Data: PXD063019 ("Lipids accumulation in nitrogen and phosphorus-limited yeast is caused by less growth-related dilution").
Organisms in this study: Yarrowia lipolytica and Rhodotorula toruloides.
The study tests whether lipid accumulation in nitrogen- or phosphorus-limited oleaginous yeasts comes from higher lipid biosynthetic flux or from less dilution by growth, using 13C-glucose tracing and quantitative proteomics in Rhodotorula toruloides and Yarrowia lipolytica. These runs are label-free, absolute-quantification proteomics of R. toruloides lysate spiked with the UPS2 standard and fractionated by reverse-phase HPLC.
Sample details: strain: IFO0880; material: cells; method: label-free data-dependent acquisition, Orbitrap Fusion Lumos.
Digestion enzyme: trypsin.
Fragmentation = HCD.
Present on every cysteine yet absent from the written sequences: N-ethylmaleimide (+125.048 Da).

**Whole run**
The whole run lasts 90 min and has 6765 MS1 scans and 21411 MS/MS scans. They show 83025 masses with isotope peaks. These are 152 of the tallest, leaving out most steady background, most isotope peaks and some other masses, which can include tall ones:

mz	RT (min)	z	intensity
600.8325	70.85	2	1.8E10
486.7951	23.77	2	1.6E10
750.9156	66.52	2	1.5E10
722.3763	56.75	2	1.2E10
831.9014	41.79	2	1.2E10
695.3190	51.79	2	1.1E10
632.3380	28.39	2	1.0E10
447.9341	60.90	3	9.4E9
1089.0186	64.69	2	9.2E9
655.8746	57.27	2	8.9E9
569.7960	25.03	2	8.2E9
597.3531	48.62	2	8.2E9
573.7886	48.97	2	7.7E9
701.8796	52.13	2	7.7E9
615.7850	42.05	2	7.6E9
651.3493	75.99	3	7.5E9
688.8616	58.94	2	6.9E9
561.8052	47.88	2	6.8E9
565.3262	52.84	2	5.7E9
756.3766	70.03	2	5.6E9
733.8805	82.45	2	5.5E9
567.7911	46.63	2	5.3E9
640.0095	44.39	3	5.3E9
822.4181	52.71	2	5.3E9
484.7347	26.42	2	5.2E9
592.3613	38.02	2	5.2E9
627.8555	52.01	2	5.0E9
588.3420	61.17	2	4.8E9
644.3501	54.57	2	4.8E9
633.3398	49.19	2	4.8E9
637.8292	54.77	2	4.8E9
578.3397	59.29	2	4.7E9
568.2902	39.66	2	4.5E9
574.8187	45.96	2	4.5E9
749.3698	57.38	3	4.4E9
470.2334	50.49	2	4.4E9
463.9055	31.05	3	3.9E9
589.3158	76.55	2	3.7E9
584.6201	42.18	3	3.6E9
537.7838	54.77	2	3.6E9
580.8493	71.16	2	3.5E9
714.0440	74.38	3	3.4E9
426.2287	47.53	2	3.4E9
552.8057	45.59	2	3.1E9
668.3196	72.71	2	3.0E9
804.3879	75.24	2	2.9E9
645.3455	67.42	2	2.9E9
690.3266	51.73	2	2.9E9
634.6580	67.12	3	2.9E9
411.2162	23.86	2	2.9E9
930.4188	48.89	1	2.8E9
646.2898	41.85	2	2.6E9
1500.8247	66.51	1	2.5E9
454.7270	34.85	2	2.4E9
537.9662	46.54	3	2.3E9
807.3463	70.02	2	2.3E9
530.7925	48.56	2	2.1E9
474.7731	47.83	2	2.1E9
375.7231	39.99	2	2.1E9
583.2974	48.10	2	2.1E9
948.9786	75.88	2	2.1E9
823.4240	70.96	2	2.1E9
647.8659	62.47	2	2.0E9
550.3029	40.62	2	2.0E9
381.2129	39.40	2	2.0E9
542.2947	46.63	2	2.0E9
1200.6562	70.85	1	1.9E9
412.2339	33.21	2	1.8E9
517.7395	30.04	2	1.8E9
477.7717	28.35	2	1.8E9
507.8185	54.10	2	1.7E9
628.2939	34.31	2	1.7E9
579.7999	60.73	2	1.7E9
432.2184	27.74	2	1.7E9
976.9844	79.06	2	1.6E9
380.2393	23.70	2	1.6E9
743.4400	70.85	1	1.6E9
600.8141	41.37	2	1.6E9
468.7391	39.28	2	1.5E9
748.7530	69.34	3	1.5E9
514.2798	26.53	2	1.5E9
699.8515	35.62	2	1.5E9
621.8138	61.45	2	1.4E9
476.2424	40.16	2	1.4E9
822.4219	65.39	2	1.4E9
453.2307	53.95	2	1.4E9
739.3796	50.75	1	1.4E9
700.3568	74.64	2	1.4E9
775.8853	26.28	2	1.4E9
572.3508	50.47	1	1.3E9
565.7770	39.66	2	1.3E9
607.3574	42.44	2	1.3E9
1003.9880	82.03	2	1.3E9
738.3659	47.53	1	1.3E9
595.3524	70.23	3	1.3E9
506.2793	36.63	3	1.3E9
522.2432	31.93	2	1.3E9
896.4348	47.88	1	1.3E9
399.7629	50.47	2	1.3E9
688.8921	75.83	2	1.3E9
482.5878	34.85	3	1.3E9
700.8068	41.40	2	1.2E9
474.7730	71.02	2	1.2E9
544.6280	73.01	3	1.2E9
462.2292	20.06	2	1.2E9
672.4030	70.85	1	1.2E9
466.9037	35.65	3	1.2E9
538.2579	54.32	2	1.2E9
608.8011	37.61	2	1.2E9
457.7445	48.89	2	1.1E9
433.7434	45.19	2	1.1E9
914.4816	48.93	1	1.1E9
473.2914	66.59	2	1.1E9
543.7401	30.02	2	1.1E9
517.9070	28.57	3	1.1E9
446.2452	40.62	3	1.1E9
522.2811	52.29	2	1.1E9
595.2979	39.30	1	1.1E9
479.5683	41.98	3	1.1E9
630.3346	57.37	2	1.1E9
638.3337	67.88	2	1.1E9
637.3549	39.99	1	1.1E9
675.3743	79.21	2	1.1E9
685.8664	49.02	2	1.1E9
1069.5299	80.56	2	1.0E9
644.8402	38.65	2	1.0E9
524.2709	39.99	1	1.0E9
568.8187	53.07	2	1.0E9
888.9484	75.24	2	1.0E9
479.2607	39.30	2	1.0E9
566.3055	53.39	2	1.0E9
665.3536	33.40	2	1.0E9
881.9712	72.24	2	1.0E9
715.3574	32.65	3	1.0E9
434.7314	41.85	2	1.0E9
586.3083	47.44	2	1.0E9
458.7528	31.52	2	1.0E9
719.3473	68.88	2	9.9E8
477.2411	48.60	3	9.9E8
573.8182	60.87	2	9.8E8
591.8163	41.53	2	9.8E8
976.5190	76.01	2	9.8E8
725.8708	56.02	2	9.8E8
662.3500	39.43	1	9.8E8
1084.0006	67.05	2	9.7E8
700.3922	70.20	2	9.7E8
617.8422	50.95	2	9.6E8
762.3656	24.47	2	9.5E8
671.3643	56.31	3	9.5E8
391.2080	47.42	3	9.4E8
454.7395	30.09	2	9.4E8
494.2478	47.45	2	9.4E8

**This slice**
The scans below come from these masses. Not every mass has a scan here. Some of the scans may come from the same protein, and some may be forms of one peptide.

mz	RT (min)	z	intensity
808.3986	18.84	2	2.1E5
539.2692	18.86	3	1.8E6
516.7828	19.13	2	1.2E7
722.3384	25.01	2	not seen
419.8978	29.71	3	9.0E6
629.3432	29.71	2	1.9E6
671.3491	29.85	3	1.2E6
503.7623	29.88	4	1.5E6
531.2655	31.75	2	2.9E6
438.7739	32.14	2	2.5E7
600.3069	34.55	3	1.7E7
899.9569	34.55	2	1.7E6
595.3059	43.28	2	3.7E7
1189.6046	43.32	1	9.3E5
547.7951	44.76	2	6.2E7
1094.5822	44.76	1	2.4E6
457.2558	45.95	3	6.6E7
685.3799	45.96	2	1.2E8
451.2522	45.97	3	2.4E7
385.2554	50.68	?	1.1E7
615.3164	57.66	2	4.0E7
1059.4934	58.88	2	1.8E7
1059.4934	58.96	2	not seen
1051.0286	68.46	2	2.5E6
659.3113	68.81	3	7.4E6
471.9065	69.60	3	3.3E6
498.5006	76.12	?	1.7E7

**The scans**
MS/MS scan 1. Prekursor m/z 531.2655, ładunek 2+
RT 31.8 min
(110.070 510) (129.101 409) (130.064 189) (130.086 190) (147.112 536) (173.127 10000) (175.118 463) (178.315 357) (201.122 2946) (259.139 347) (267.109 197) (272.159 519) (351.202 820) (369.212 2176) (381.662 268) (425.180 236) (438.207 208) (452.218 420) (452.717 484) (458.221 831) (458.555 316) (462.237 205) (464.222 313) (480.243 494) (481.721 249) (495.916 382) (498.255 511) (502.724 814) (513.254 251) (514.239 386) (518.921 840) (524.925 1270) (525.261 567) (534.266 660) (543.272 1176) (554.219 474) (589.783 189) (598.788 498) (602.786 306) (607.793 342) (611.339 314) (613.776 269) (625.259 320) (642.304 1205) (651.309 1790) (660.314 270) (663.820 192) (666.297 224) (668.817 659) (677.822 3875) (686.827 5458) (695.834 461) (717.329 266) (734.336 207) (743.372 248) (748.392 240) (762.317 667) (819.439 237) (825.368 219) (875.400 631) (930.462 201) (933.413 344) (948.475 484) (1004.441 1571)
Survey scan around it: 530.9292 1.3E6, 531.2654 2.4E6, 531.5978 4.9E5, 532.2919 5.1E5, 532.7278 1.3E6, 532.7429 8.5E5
Peak identities: -
First choice: no confident match

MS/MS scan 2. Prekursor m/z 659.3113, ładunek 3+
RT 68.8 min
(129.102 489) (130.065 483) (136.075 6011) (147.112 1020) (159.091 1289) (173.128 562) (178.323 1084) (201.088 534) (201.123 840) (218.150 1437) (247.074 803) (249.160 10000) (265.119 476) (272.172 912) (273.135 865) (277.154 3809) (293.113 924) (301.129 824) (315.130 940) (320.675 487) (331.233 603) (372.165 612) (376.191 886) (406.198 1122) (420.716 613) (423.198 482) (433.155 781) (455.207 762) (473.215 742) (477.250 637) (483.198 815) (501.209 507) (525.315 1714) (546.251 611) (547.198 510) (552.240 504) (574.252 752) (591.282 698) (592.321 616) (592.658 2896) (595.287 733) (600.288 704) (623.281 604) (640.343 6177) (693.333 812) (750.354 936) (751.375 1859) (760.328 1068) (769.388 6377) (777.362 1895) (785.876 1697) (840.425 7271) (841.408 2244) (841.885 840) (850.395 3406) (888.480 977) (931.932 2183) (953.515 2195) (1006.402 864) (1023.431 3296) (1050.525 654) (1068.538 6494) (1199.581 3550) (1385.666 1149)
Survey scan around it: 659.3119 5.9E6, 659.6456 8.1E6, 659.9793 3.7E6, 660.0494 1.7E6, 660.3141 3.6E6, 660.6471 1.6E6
Peak identities: 129.102 y_1-H2O+; 136.075 Imm-Y; 147.112 y_1+; 159.091 Imm-W; 201.088 int. EA; 201.123 y_2-NH3+; 218.150 y_2+; 247.074 int. MD; 249.160 a_2+; 265.119 int. YE-CO; 273.135 int. NW-CO; 277.154 b_2+; 293.113 int. YE; 301.129 int. NW; 315.130 int. EAN; 320.675 y_6++; 331.233 y_3+; 376.191 y_7-H2O++; 406.198 b_3+; 420.716 y_8++; 423.198 int. N(deam)GHI; 433.155 int. WMD; 477.250 y_9++; 501.209 int. EANW; 525.315 y_5+; 547.198 int. NWMD; 574.252 b_5-NH3+; 591.282 b_5+; 600.288 y_11++; 640.343 y_6+; 693.333 y_12++; 750.354 y_13++; 751.375 y_7-H2O+; 760.328 b_6-NH3+; 769.388 y_7+; 777.362 b_6+; 785.876 y_14++; 840.425 y_8+; 841.885 y_15-NH3++; 850.395 y_15++; 931.932 y_16++; 953.515 y_9+; 1006.402 b_8-NH3+; 1023.431 b_8+; 1050.525 y_10-H2O+; 1068.538 y_10+; 1199.581 y_11+; 1385.666 y_12+
First choice: LYEANWMDLAEN(deam)GHIAK (confidence 0.99)

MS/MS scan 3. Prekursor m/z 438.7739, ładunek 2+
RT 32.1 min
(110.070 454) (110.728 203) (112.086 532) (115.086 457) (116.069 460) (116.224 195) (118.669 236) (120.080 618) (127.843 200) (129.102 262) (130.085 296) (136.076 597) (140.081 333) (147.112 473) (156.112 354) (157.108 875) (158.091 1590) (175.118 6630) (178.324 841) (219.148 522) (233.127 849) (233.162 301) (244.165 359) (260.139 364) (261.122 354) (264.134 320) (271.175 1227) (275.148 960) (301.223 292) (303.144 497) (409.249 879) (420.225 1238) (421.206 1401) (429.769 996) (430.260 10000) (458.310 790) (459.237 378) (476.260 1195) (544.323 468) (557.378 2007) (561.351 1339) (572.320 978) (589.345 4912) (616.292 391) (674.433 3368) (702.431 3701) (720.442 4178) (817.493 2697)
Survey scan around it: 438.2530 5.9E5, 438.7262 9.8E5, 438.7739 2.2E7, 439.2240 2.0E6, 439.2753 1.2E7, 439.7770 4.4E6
Peak identities: 112.086 Imm-R-NH3; 136.076 Imm-Y; 157.108 y_1-H2O+; 158.091 y_1-NH3+; 175.118 y_1+; 271.175 y_2-NH3+; 303.144 b_2-NH3+; 429.769 parent-H2O++; 430.260 parent-NH3++; 458.310 y_4+; 459.237 b_4-NH3+; 476.260 b_4+; 557.378 y_5+; 561.351 a_5+; 572.320 b_5-NH3+; 589.345 b_5+; 674.433 a_6+; 702.431 b_6+; 720.442 y_6+
First choice: RYVGLIR (confidence 0.95)

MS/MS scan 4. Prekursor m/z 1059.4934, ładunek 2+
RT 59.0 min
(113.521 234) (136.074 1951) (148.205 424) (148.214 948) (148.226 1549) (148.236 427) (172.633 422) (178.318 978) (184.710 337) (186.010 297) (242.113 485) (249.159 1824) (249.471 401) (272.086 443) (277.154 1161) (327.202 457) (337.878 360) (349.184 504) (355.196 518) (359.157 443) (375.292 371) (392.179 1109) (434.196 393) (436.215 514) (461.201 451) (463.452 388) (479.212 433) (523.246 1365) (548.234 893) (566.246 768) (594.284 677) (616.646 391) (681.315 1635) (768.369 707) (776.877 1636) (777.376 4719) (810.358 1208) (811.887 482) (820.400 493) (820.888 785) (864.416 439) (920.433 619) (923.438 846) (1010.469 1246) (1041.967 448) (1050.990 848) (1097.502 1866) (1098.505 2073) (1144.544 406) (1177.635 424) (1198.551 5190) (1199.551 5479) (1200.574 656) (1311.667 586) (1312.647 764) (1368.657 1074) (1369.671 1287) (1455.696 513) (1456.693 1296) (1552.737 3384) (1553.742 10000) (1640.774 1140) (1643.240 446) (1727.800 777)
Peak identities: 136.074 Imm-Y; 242.113 int. PSG; 249.159 a_2+; 277.154 b_2+; 349.184 y_3+; 355.196 int. PSGI; 359.157 int. SSPS; 392.179 b_3+; 436.215 y_4+; 461.201 b_4-H2O+; 479.212 b_4+; 523.246 y_5+; 548.234 b_5-H2O+; 566.246 b_5+; 594.284 y_6+; 681.315 y_7+; 768.369 y_16-NH3++; 776.877 y_16++; 810.358 y_8+; 811.887 y_17-NH3++; 820.400 y_17++; 920.433 b_9+; 923.438 y_9+; 1010.469 y_10+; 1050.990 parent-NH3++; 1097.502 y_11+; 1098.505 y_11+ 13C; 1198.551 y_12+; 1199.551 y_12+ 13C; 1368.657 y_14+; 1369.671 y_14+ 13C; 1455.696 y_15+; 1552.737 y_16+
First choice: YLDSSPSGITSSLESASSSSR (confidence 0.99)

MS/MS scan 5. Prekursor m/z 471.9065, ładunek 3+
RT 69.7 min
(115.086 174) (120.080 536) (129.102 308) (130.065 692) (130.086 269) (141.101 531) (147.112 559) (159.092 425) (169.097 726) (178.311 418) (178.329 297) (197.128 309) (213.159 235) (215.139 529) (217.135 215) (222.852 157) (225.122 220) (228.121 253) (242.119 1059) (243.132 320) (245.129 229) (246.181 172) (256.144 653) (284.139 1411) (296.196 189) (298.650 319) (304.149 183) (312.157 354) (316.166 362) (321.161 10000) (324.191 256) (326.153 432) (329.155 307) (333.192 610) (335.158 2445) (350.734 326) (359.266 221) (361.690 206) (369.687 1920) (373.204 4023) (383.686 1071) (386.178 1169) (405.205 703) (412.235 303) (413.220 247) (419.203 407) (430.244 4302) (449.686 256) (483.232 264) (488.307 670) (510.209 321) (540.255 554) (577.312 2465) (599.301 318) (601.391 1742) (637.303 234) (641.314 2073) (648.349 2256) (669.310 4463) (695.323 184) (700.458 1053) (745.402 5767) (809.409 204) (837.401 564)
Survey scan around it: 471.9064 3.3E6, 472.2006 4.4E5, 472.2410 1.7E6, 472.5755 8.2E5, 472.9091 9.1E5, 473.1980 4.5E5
Peak identities: 120.080 Imm-F; 129.102 y_1-H2O+; 130.086 y_1-NH3+; 141.101 int. PA-CO; 147.112 y_1+; 159.092 Imm-W; 169.097 int. PA; 217.135 int. FP-CO; 242.119 b_5++; 245.129 int. FP; 256.144 int. PW-CO; 284.139 int. PW; 316.166 y_2-NH3+; 326.153 b_6-H2O++; 329.155 b_3+; 333.192 y_2+; 335.158 b_6++; 373.204 y_6++; 383.686 b_7++; 386.178 b_4+; 412.235 y_3-H2O+; 413.220 y_3-NH3+; 419.203 b_8++; 430.244 y_3+; 483.232 b_5+; 577.312 y_4+; 599.301 int. PWPAF; 641.314 a_6+; 648.349 y_5+; 669.310 b_6+; 745.402 y_6+; 809.409 a_8+; 837.401 b_8+
First choice: GDRGPWPAFPWK (confidence 0.99)

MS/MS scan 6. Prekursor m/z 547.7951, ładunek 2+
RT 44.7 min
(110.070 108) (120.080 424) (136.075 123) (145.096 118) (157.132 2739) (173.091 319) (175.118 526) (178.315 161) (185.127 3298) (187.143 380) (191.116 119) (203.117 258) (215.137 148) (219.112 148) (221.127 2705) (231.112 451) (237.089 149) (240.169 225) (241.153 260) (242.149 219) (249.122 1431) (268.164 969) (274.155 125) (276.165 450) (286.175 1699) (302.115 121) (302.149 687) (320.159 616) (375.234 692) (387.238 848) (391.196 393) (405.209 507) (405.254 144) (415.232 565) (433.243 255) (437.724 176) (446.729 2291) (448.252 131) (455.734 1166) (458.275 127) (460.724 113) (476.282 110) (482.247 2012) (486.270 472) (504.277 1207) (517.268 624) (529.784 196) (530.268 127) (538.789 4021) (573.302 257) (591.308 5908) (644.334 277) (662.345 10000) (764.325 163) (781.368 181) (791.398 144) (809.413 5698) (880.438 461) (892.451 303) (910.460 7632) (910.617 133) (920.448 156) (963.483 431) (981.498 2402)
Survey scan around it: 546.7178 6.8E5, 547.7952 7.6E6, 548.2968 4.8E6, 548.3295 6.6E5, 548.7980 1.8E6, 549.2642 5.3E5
Peak identities: 120.080 Imm-F; 145.096 int. AT-CO; 157.132 a_2+; 173.091 int. AT; 175.118 y_1+; 185.127 b_2+; 191.116 int. FA-CO; 219.112 int. FA; 221.127 int. TF-CO; 231.112 int. TF-H2O; 249.122 int. TF; 268.164 b_3-H2O+; 276.165 y_2+; 286.175 b_3+; 302.149 int. ATF-H2O; 320.159 int. ATF; 375.234 y_3+; 391.196 int. ATFA; 405.209 y_7++; 415.232 b_4-H2O+; 433.243 b_4+; 446.729 y_8-H2O++; 455.734 y_8++; 476.282 a_5+; 482.247 y_9-H2O++; 486.270 b_5-H2O+; 504.277 b_5+; 538.789 parent-H2O++; 573.302 b_6-H2O+; 591.308 b_6+; 644.334 y_6-H2O+; 662.345 y_6+; 791.398 y_7-H2O+; 809.413 y_7+; 892.451 y_8-H2O+; 910.460 y_8+; 963.483 y_9-H2O+; 981.498 y_9+
First choice: LATFASEVTR (confidence 0.99)

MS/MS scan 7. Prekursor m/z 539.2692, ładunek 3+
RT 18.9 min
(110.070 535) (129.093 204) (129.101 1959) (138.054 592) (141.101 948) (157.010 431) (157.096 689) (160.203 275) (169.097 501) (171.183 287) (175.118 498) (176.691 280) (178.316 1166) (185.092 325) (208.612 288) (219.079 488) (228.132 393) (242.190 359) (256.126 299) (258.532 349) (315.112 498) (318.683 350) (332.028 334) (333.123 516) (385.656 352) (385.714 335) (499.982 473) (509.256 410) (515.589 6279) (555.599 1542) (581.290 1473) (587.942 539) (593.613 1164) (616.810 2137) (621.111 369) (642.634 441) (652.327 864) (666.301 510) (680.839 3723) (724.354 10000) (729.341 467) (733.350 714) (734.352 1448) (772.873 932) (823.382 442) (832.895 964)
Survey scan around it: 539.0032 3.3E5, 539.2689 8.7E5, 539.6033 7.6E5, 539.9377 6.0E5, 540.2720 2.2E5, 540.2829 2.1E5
Peak identities: 141.101 a_2+; 157.096 int. PS-CO; 169.097 b_2+; 175.118 y_1+; 185.092 int. PS; 228.132 a_3+; 256.126 b_3+; 318.683 y_6-NH3++; 509.256 y_9++; 515.589 y_16+++; 581.290 y_11++; 616.810 y_12++; 652.327 y_13++; 680.839 y_14++; 724.354 y_15++; 772.873 y_16++
First choice: APSGAASGYNSPAPGRR (confidence 0.99)

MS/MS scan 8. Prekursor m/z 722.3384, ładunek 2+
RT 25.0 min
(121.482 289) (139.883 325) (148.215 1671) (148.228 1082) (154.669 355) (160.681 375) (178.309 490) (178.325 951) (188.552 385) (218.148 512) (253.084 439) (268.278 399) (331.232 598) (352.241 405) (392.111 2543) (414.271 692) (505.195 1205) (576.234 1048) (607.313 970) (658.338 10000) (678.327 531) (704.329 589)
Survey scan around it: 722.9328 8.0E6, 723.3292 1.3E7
Peak identities: -
First choice: none found

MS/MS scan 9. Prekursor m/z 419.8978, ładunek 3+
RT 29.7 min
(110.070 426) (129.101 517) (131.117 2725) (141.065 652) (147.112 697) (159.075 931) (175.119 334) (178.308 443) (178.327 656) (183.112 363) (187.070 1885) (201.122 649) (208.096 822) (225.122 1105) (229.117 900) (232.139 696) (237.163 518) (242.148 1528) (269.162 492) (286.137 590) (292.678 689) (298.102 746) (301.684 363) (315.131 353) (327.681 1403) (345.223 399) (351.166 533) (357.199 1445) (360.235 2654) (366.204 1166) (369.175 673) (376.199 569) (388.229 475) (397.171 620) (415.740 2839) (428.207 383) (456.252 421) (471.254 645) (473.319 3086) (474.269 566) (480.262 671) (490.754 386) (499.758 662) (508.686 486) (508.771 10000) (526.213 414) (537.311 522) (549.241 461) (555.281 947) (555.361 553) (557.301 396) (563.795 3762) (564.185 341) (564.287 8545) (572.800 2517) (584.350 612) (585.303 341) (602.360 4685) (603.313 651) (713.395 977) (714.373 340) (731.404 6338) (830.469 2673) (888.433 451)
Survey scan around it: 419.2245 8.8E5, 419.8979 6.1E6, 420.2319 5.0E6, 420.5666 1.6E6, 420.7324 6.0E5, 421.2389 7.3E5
Peak identities: 129.101 y_1-H2O+; 147.112 y_1+; 159.075 int. GE-CO; 187.070 int. GE; 201.122 int. EV-CO; 225.122 b_2-NH3+; 229.117 int. EV; 237.163 y_4++; 242.148 b_2+; 286.137 int. GEV; 292.678 y_5-H2O++; 301.684 y_5++; 315.131 int. QGE; 357.199 y_6-H2O++; 360.235 y_3+; 366.204 y_6++; 415.740 y_7++; 456.252 int. ELGR; 471.254 y_8-H2O++; 473.319 y_4+; 480.262 y_8++; 508.771 y_9++; 563.795 y_10-H2O++; 564.287 y_10-NH3++; 572.800 y_10++; 584.350 y_5-H2O+; 602.360 y_5+; 713.395 y_6-H2O+; 714.373 y_6-NH3+; 731.404 y_6+; 830.469 y_7+
First choice: LQGEVEELGRK (confidence 0.99)

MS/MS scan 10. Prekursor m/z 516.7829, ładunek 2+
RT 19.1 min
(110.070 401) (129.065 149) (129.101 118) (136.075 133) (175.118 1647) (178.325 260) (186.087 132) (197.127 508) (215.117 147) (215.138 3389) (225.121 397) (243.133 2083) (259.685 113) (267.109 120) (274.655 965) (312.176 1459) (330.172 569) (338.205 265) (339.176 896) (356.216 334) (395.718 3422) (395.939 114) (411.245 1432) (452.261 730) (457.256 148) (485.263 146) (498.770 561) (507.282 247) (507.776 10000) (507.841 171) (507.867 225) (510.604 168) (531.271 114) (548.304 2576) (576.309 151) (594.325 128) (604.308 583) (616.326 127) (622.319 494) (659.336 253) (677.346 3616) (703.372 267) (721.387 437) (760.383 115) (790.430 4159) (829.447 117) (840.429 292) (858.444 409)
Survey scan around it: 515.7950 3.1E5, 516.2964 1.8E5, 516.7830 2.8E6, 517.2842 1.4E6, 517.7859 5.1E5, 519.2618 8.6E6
Peak identities: 110.070 Imm-H; 175.118 y_1+; 215.138 a_2+; 225.121 b_2-H2O+; 243.133 b_2+; 267.109 int. EH; 274.655 y_4++; 312.176 y_2+; 330.172 y_5-H2O++; 338.205 b_3-H2O+; 339.176 y_5++; 356.216 b_3+; 395.718 y_6++; 411.245 y_3+; 452.261 y_7++; 485.263 b_4+; 507.776 parent-H2O++; 548.304 y_4+; 594.325 a_5+; 604.308 b_5-H2O+; 622.319 b_5+; 659.336 y_5-H2O+; 677.346 y_5+; 703.372 b_6-H2O+; 721.387 b_6+; 790.430 y_6+; 840.429 b_7-H2O+; 858.444 b_7+
First choice: EIIEHVHR (confidence 0.99)

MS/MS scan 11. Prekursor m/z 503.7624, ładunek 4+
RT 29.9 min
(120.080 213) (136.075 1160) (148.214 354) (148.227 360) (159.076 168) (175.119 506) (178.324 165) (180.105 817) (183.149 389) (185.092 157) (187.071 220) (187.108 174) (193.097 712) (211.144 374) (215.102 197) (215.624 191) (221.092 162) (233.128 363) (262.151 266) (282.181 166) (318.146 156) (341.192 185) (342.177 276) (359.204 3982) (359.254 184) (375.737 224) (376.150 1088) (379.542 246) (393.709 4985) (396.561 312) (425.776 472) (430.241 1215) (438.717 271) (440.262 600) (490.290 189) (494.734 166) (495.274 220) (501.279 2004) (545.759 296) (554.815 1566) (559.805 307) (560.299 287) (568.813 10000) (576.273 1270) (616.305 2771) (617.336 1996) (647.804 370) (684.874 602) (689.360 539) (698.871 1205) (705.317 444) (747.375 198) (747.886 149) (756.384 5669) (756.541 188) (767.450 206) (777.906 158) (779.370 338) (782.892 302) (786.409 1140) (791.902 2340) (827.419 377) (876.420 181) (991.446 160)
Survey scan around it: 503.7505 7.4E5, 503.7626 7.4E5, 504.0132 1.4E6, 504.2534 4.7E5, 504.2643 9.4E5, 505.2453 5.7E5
Peak identities: 136.075 Imm-Y; 159.076 int. DA-CO; 175.119 y_1+; 180.105 y_3++; 183.149 int. PI-CO; 185.092 int. PS; 187.071 int. DA; 211.144 int. PI; 215.624 y_4++; 262.151 y_2+; 341.192 y_3-H2O+; 342.177 y_3-NH3+; 359.204 y_3+; 375.737 b_7++; 376.150 int. PYD; 379.542 b_10+++; 430.241 y_4+; 438.717 y_8++; 440.262 b_8++; 501.279 y_5+; 559.805 b_10-H2O++; 560.299 b_10-NH3++; 568.813 b_10++; 616.305 y_6+; 617.336 b_11++; 698.871 b_12++; 747.375 b_13-H2O++; 756.384 b_13++; 779.370 y_7+; 782.892 b_14-H2O++; 791.902 b_14++; 827.419 b_15++; 876.420 y_8+
First choice: GRAVRPIEQEPYDAAPSR (confidence 0.99)
Another precursor seems to contribute: GYPLAGSEGR, charge 2, m/z 503.75; its peaks: 221.092 b_2+; 318.146 b_3+; 576.273 y_6+; 689.360 y_7+; 786.409 y_8+

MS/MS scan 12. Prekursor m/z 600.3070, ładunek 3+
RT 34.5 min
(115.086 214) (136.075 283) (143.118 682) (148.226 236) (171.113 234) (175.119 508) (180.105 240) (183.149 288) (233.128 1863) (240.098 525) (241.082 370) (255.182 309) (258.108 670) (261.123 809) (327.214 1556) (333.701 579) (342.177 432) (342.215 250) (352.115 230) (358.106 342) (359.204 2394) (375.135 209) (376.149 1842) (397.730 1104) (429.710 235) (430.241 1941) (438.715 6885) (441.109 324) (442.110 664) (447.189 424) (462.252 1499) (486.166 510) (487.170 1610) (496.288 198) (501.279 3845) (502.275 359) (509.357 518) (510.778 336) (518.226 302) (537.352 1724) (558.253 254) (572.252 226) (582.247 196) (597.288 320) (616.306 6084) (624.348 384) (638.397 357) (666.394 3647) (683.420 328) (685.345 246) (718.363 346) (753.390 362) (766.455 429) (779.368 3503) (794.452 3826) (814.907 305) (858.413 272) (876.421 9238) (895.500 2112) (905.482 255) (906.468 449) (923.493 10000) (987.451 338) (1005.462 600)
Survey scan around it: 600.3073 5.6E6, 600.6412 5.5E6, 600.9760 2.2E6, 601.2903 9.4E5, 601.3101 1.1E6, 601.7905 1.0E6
Compared with scan 11, this peptide measures about 213.12 Da lighter. Recurring here: that scan's y_3+, y_3++, y_4+, y_5+, y_6+, y_7+, y_8+ and y_8++. Shifted by that mass, divided by the ion's charge: that scan's b_8++ to 333.701 (b_6++ here), b_10++ to 462.252 (b_8++ here), b_11++ to 510.778 (b_9++ here), b_14++ to 685.345 (b_12++ here).
Peak identities: 136.075 Imm-Y; 143.118 a_2+; 171.113 b_2+; 175.119 y_1+; 180.105 y_3++; 233.128 int. PY-CO; 240.098 int. EQ-H2O; 258.108 int. EQ; 261.123 int. PY; 327.214 b_3+; 333.701 b_6++; 342.177 y_3-NH3+; 359.204 y_3+; 376.149 int. PYD; 397.730 b_7++; 429.710 y_8-H2O++; 430.241 y_4+; 438.715 y_8++; 447.189 int. PYDA; 462.252 b_8++; 496.288 int. RPIE; 501.279 y_5+; 509.357 a_5+; 510.778 b_9++; 518.226 int. QEPY; 537.352 b_5+; 597.288 int. PIEQE; 616.306 y_6+; 638.397 a_6+; 666.394 b_6+; 685.345 b_12++; 766.455 a_7+; 779.368 y_7+; 794.452 b_7+; 814.907 y_14++; 858.413 y_8-H2O+; 876.421 y_8+; 895.500 a_8+; 905.482 b_8-H2O+; 906.468 b_8-NH3+; 923.493 b_8+; 987.451 y_9-H2O+; 1005.462 y_9+
First choice: AVRPIEQEPYDAAPSR (confidence 0.99)

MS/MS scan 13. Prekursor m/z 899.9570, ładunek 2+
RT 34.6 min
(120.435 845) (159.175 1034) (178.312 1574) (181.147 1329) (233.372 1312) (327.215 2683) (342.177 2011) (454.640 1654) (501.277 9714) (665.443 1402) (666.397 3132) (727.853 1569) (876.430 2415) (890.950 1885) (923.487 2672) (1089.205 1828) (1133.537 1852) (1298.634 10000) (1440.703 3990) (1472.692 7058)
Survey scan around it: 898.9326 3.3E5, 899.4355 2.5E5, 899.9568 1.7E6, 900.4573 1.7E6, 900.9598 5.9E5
Same neutral mass as scan 12, at another charge and at about the same time. Shared peaks include scan 12's b_3+, b_6+, b_8+, y_5+ and y_8+.
Peak identities: 327.215 b_3+; 342.177 y_3-NH3+; 501.277 y_5+; 666.397 b_6+; 727.853 y_13-H2O++; 876.430 y_8+; 890.950 parent-H2O++; 923.487 b_8+; 1133.537 y_10+; 1298.634 b_11+; 1440.703 b_13+; 1472.692 y_13+
First choice: AVRPIEQEPYDAAPSR (confidence 0.90)

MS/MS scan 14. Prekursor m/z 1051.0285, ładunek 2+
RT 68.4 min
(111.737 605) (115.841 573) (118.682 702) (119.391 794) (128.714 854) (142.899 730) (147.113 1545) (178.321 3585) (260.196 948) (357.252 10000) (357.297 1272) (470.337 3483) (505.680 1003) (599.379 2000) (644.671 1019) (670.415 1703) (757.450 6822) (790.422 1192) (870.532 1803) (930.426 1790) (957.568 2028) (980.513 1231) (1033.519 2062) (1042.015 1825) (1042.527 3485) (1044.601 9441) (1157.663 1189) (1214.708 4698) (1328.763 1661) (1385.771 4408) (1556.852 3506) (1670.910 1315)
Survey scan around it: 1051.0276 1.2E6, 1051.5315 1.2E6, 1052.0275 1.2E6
Peak identities: 147.113 y_1+; 260.196 y_2+; 357.252 y_3+; 470.337 y_4+; 599.379 y_5+; 670.415 y_6+; 757.450 y_7+; 870.532 y_8+; 957.568 y_9+; 1042.527 parent-NH3++; 1044.601 y_10+; 1214.708 y_12+; 1328.763 y_13+; 1385.771 y_14+; 1556.852 y_16+
First choice: TNGSANGNGNGISSISAELPIK (confidence 0.99)

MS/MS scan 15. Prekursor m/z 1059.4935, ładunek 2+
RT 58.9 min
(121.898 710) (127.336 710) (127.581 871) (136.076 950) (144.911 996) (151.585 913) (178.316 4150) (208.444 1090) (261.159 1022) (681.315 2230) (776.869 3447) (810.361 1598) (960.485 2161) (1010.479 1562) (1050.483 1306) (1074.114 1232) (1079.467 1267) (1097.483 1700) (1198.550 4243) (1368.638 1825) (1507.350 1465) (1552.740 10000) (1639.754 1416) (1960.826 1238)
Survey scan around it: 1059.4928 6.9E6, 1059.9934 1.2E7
Same precursor as scan 4 and at about the same time. Recurring here: that scan's y_7+, y_8+, y_10+, y_12+, y_14+, y_16+ and y_16++.
Peak identities: 136.076 Imm-Y; 681.315 y_7+; 776.869 y_16++; 810.361 y_8+; 1010.479 y_10+; 1050.483 parent-H2O++; 1198.550 y_12+; 1368.638 y_14+; 1552.740 y_16+; 1639.754 y_17+
First choice: YLDSSPSGITSSLESASSSSR (confidence 0.90)

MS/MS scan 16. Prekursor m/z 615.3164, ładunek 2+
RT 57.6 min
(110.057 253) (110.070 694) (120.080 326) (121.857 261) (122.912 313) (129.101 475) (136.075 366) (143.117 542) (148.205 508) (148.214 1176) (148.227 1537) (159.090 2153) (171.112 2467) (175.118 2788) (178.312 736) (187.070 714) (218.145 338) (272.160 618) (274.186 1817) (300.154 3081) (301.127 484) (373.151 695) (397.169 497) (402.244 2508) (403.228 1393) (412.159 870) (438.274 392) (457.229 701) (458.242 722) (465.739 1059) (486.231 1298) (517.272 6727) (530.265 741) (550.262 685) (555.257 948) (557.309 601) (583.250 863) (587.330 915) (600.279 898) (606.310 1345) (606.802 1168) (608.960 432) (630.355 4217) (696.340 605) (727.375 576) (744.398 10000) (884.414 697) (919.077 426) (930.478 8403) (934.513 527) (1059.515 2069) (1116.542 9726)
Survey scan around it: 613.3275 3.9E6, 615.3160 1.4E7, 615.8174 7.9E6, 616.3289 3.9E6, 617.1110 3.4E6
Peak identities: 143.117 a_2+; 159.090 Imm-W; 171.112 b_2+; 175.118 y_1+; 187.070 int. GE; 272.160 a_3+; 274.186 y_2+; 300.154 b_3+; 301.127 int. WN; 373.151 int. GEW; 402.244 y_3+; 457.229 y_7-NH3++; 465.739 y_7++; 486.231 b_4+; 517.272 y_4+; 530.265 y_8++; 550.262 y_9-NH3++; 583.250 b_5-NH3+; 600.279 b_5+; 606.310 parent-H2O++; 606.802 parent-NH3++; 630.355 y_5+; 696.340 b_6-NH3+; 727.375 y_6-NH3+; 744.398 y_6+; 930.478 y_7+; 1059.515 y_8+; 1116.542 y_9+
First choice: IGEWNLDQVR (confidence 0.99)

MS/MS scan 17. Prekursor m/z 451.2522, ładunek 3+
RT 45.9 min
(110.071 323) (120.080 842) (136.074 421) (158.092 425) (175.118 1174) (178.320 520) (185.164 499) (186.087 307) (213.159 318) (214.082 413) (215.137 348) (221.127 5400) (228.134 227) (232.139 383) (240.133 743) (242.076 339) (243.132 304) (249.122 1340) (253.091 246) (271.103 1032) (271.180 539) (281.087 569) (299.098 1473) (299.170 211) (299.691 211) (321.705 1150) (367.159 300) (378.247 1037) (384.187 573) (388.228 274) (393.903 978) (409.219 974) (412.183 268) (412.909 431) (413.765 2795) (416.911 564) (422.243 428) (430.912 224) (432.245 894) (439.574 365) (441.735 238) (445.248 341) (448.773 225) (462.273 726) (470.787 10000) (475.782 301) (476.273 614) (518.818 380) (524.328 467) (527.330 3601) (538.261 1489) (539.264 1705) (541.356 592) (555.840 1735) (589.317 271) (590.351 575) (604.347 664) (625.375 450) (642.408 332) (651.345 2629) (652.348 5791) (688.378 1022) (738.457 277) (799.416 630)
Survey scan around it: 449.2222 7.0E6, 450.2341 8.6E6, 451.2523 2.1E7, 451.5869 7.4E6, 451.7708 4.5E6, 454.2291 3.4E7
Peak identities: 158.092 y_1-NH3+; 175.118 y_1+; 186.087 int. NA; 214.082 a_3+; 215.137 int. IT; 228.134 int. LN; 240.133 int. S(-h2o)GL; 242.076 b_3+; 271.103 a_4+; 271.180 y_4++; 281.087 b_4-H2O+; 299.098 b_4+; 299.170 int. LNA; 321.705 y_5++; 378.247 y_6++; 384.187 a_5+; 393.903 y_11+++; 412.183 b_5+; 413.765 y_7++; 432.245 y_12+++; 445.248 parent-H2O+++; 462.273 y_8-NH3++; 470.787 y_8++; 518.818 y_9-NH3++; 524.328 y_4-NH3+; 527.330 y_9++; 541.356 y_4+; 555.840 y_10++; 589.317 b_12++; 590.351 y_11++; 625.375 y_5-NH3+; 642.408 y_5+; 738.457 y_6-NH3+
First choice: GDS(-h2o)GLNAITPLRR (confidence 0.85); GD(-h2o)SGLNAITPLRR (confidence 0.05)
The site of the modification is ambiguous.

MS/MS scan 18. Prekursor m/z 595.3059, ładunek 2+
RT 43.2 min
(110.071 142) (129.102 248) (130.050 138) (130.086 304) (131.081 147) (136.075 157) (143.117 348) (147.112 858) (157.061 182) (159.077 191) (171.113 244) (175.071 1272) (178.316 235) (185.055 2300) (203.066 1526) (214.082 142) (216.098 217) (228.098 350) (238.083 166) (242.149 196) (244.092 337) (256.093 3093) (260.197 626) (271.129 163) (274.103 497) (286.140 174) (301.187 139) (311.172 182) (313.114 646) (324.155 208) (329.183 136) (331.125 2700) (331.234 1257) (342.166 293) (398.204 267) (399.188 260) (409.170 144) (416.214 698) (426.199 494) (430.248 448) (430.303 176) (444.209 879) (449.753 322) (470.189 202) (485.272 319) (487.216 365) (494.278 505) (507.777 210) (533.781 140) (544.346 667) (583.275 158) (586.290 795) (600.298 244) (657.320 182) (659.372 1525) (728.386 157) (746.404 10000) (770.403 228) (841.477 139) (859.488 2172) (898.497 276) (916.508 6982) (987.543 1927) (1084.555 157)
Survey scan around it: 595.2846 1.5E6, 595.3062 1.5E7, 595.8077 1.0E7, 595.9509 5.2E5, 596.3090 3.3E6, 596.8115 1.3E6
Peak identities: 129.102 y_1-H2O+; 130.086 y_1-NH3+; 131.081 int. SA-CO; 143.117 int. GL-CO; 147.112 y_1+; 159.077 int. SA; 171.113 int. GL; 175.071 a_2+; 185.055 b_2-H2O+; 203.066 b_2+; 216.098 int. SAG; 242.149 int. AGL; 256.093 b_3-H2O+; 260.197 y_2+; 274.103 b_3+; 313.114 b_4-H2O+; 329.183 int. SAGL; 331.125 b_4+; 331.234 y_3+; 416.214 a_5+; 426.199 b_5-H2O+; 430.248 y_8++; 430.303 y_4+; 444.209 b_5+; 449.753 y_9-H2O++; 485.272 y_10-H2O++; 494.278 y_10++; 544.346 y_5+; 659.372 y_6+; 746.404 y_7+; 841.477 y_8-H2O+; 859.488 y_8+; 898.497 y_9-H2O+; 916.508 y_9+; 987.543 y_10+
First choice: DSAGLSDNVALK (confidence 0.99)

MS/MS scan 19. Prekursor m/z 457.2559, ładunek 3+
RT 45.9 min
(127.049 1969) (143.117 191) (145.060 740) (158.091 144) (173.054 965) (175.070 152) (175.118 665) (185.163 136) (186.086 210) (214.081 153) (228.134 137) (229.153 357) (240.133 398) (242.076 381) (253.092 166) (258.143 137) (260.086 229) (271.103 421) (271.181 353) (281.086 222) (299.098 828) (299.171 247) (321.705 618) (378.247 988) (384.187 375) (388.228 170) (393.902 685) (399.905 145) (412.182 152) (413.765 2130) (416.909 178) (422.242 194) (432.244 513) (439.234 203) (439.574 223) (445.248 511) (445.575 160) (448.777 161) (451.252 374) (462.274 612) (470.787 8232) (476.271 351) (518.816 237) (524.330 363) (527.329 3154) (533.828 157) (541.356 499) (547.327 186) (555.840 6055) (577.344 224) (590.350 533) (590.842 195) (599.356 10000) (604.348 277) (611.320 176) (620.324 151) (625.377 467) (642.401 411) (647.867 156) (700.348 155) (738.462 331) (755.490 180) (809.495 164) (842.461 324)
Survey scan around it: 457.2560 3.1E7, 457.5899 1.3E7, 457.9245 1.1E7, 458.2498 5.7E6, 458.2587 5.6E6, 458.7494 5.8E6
Compared with scan 17, the neutral mass is about 18.01 Da heavier. Shared peaks include scan 17's y_4++, y_5+, y_5++, y_6++, y_7++, y_8++, y_9++ and y_10++. Shifted by that mass, divided by the ion's charge: scan 17's b_3+ to 260.086, y_11++ to 599.356, y_11+++ to 399.905.
Peak identities: 145.060 a_2+; 158.091 y_1-NH3+; 173.054 b_2+; 175.118 y_1+; 186.086 int. NA; 228.134 int. LN; 240.133 int. SGL-H2O; 242.076 b_3-H2O+; 258.143 int. SGL; 260.086 b_3+; 271.181 y_4++; 299.098 b_4-H2O+; 299.171 int. LNA; 321.705 y_5++; 378.247 y_6++; 399.905 y_11+++; 412.182 b_5-H2O+; 413.765 y_7++; 451.252 parent-H2O+++; 462.274 y_8-NH3++; 470.787 y_8++; 518.816 y_9-NH3++; 524.330 y_4-NH3+; 527.329 y_9++; 541.356 y_4+; 547.327 y_10-NH3++; 555.840 y_10++; 590.350 y_11-H2O++; 590.842 y_11-NH3++; 599.356 y_11++; 625.377 y_5-NH3+; 642.401 y_5+; 647.867 y_12-H2O++; 738.462 y_6-NH3+; 755.490 y_6+; 809.495 y_7-NH3+
First choice: GDSGLNAITPLRR (confidence 0.99)

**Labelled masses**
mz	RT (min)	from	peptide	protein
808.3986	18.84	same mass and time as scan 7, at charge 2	APSGAASGYNSPAPGRR	DNA 3'-5' helicase (A0A0K3CDU2)
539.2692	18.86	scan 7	APSGAASGYNSPAPGRR	DNA 3'-5' helicase (A0A0K3CDU2)
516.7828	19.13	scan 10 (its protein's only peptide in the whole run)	EIIEHVHR	BY PROTMAP: gi|472583343|gb|EMS20986.1| Glutathione S-transferase [Rhodosporidium toruloides NP11] gi|647401746|emb|CDR48101.1| RHTO0S16e01266g1_1 [Rhodosporidium toruloides] (A0A0K3CDI5) (rests on one peptide)
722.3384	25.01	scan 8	no label	-
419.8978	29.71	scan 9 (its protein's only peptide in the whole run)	LQGEVEELGRK	Syntaxin (A0A2T0AIV8) (rests on one peptide)
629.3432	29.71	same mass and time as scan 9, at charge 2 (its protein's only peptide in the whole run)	LQGEVEELGRK	Syntaxin (A0A2T0AIV8) (rests on one peptide)
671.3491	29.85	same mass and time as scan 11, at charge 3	GRAVRPIEQEPYDAAPSR	RING-type E3 ubiquitin transferase (A0A0K3C4V6)
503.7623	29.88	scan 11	GRAVRPIEQEPYDAAPSR	RING-type E3 ubiquitin transferase (A0A0K3C4V6)
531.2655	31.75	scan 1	no label	-
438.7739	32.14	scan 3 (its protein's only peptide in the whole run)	RYVGLIR	Cytochrome P450 (A0A0K3CAX2) (rests on one peptide)
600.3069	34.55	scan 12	AVRPIEQEPYDAAPSR	RING-type E3 ubiquitin transferase (A0A0K3C4V6)
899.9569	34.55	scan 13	AVRPIEQEPYDAAPSR	RING-type E3 ubiquitin transferase (A0A0K3C4V6)
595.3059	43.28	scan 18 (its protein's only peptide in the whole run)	DSAGLSDNVALK	BY PROTMAP: gi|342319120|gb|EGU11071.1| PH domain-containing protein [Rhodotorula glutinis ATCC 204091] (A0A0K3CA95) (rests on one peptide)
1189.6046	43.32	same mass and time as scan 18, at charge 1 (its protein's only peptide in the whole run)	DSAGLSDNVALK	BY PROTMAP: gi|342319120|gb|EGU11071.1| PH domain-containing protein [Rhodotorula glutinis ATCC 204091] (A0A0K3CA95) (rests on one peptide)
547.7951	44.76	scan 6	LATFASEVTR	histidine kinase (A0A0K3CNB3)
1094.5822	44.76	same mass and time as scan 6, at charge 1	LATFASEVTR	histidine kinase (A0A0K3CNB3)
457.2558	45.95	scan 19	GDSGLNAITPLRR	Proteasome assembly chaperone 2 (A0A0K3CG00)
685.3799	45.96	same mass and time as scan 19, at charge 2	GDSGLNAITPLRR	Proteasome assembly chaperone 2 (A0A0K3CG00)
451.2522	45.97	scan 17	GDS(-h2o)GLNAITPLRR (site uncertain)	Proteasome assembly chaperone 2 (A0A0K3CG00)
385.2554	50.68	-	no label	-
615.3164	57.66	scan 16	IGEWNLDQVR	histidine kinase (A0A0K3CNB3)
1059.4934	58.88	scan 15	YLDSSPSGITSSLESASSSSR	Proteasome assembly chaperone 2 (A0A0K3CG00)
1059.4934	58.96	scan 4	YLDSSPSGITSSLESASSSSR	Proteasome assembly chaperone 2 (A0A0K3CG00)
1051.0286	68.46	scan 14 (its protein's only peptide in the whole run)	TNGSANGNGNGISSISAELPIK	Bifunctional lycopene cyclase/phytoene synthase (A0A2T0AHN0) (rests on one peptide)
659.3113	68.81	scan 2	LYEANWMDLAEN(deam)GHIAK	DNA 3'-5' helicase (A0A0K3CDU2)
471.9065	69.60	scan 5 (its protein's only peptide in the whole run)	GDRGPWPAFPWK	BY PROTMAP: gi|647402688|emb|CDR48903.1| RHTO0S21e01354g1_1 [Rhodosporidium toruloides] (A0A0K3CJM0) (rests on one peptide)
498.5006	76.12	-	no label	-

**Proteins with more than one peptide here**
- Scans 2 and 7: 2 peptides of DNA 3'-5' helicase (FGENESH: predicted gene_2.356, A0A0K3CDU2). These scans cover residues 663-679 and 909-925 of its 1800 residues.
- Scans 4, 15, 17 and 19: 2 peptides of Proteasome assembly chaperone 2 (FGENESH: predicted gene_6.285, A0A0K3CG00). These scans cover residues 133-145 and 167-187 of its 297 residues.
- Scans 6 and 16: 2 peptides of histidine kinase (FGENESH: predicted gene_12.203, A0A0K3CNB3). These scans cover residues 675-684 and 1017-1026 of its 1301 residues.
- Scans 11, 12 and 13: 2 peptides of RING-type E3 ubiquitin transferase (FGENESH: predicted gene_1.545, A0A0K3C4V6). These scans cover residues 655-672 of its 946 residues.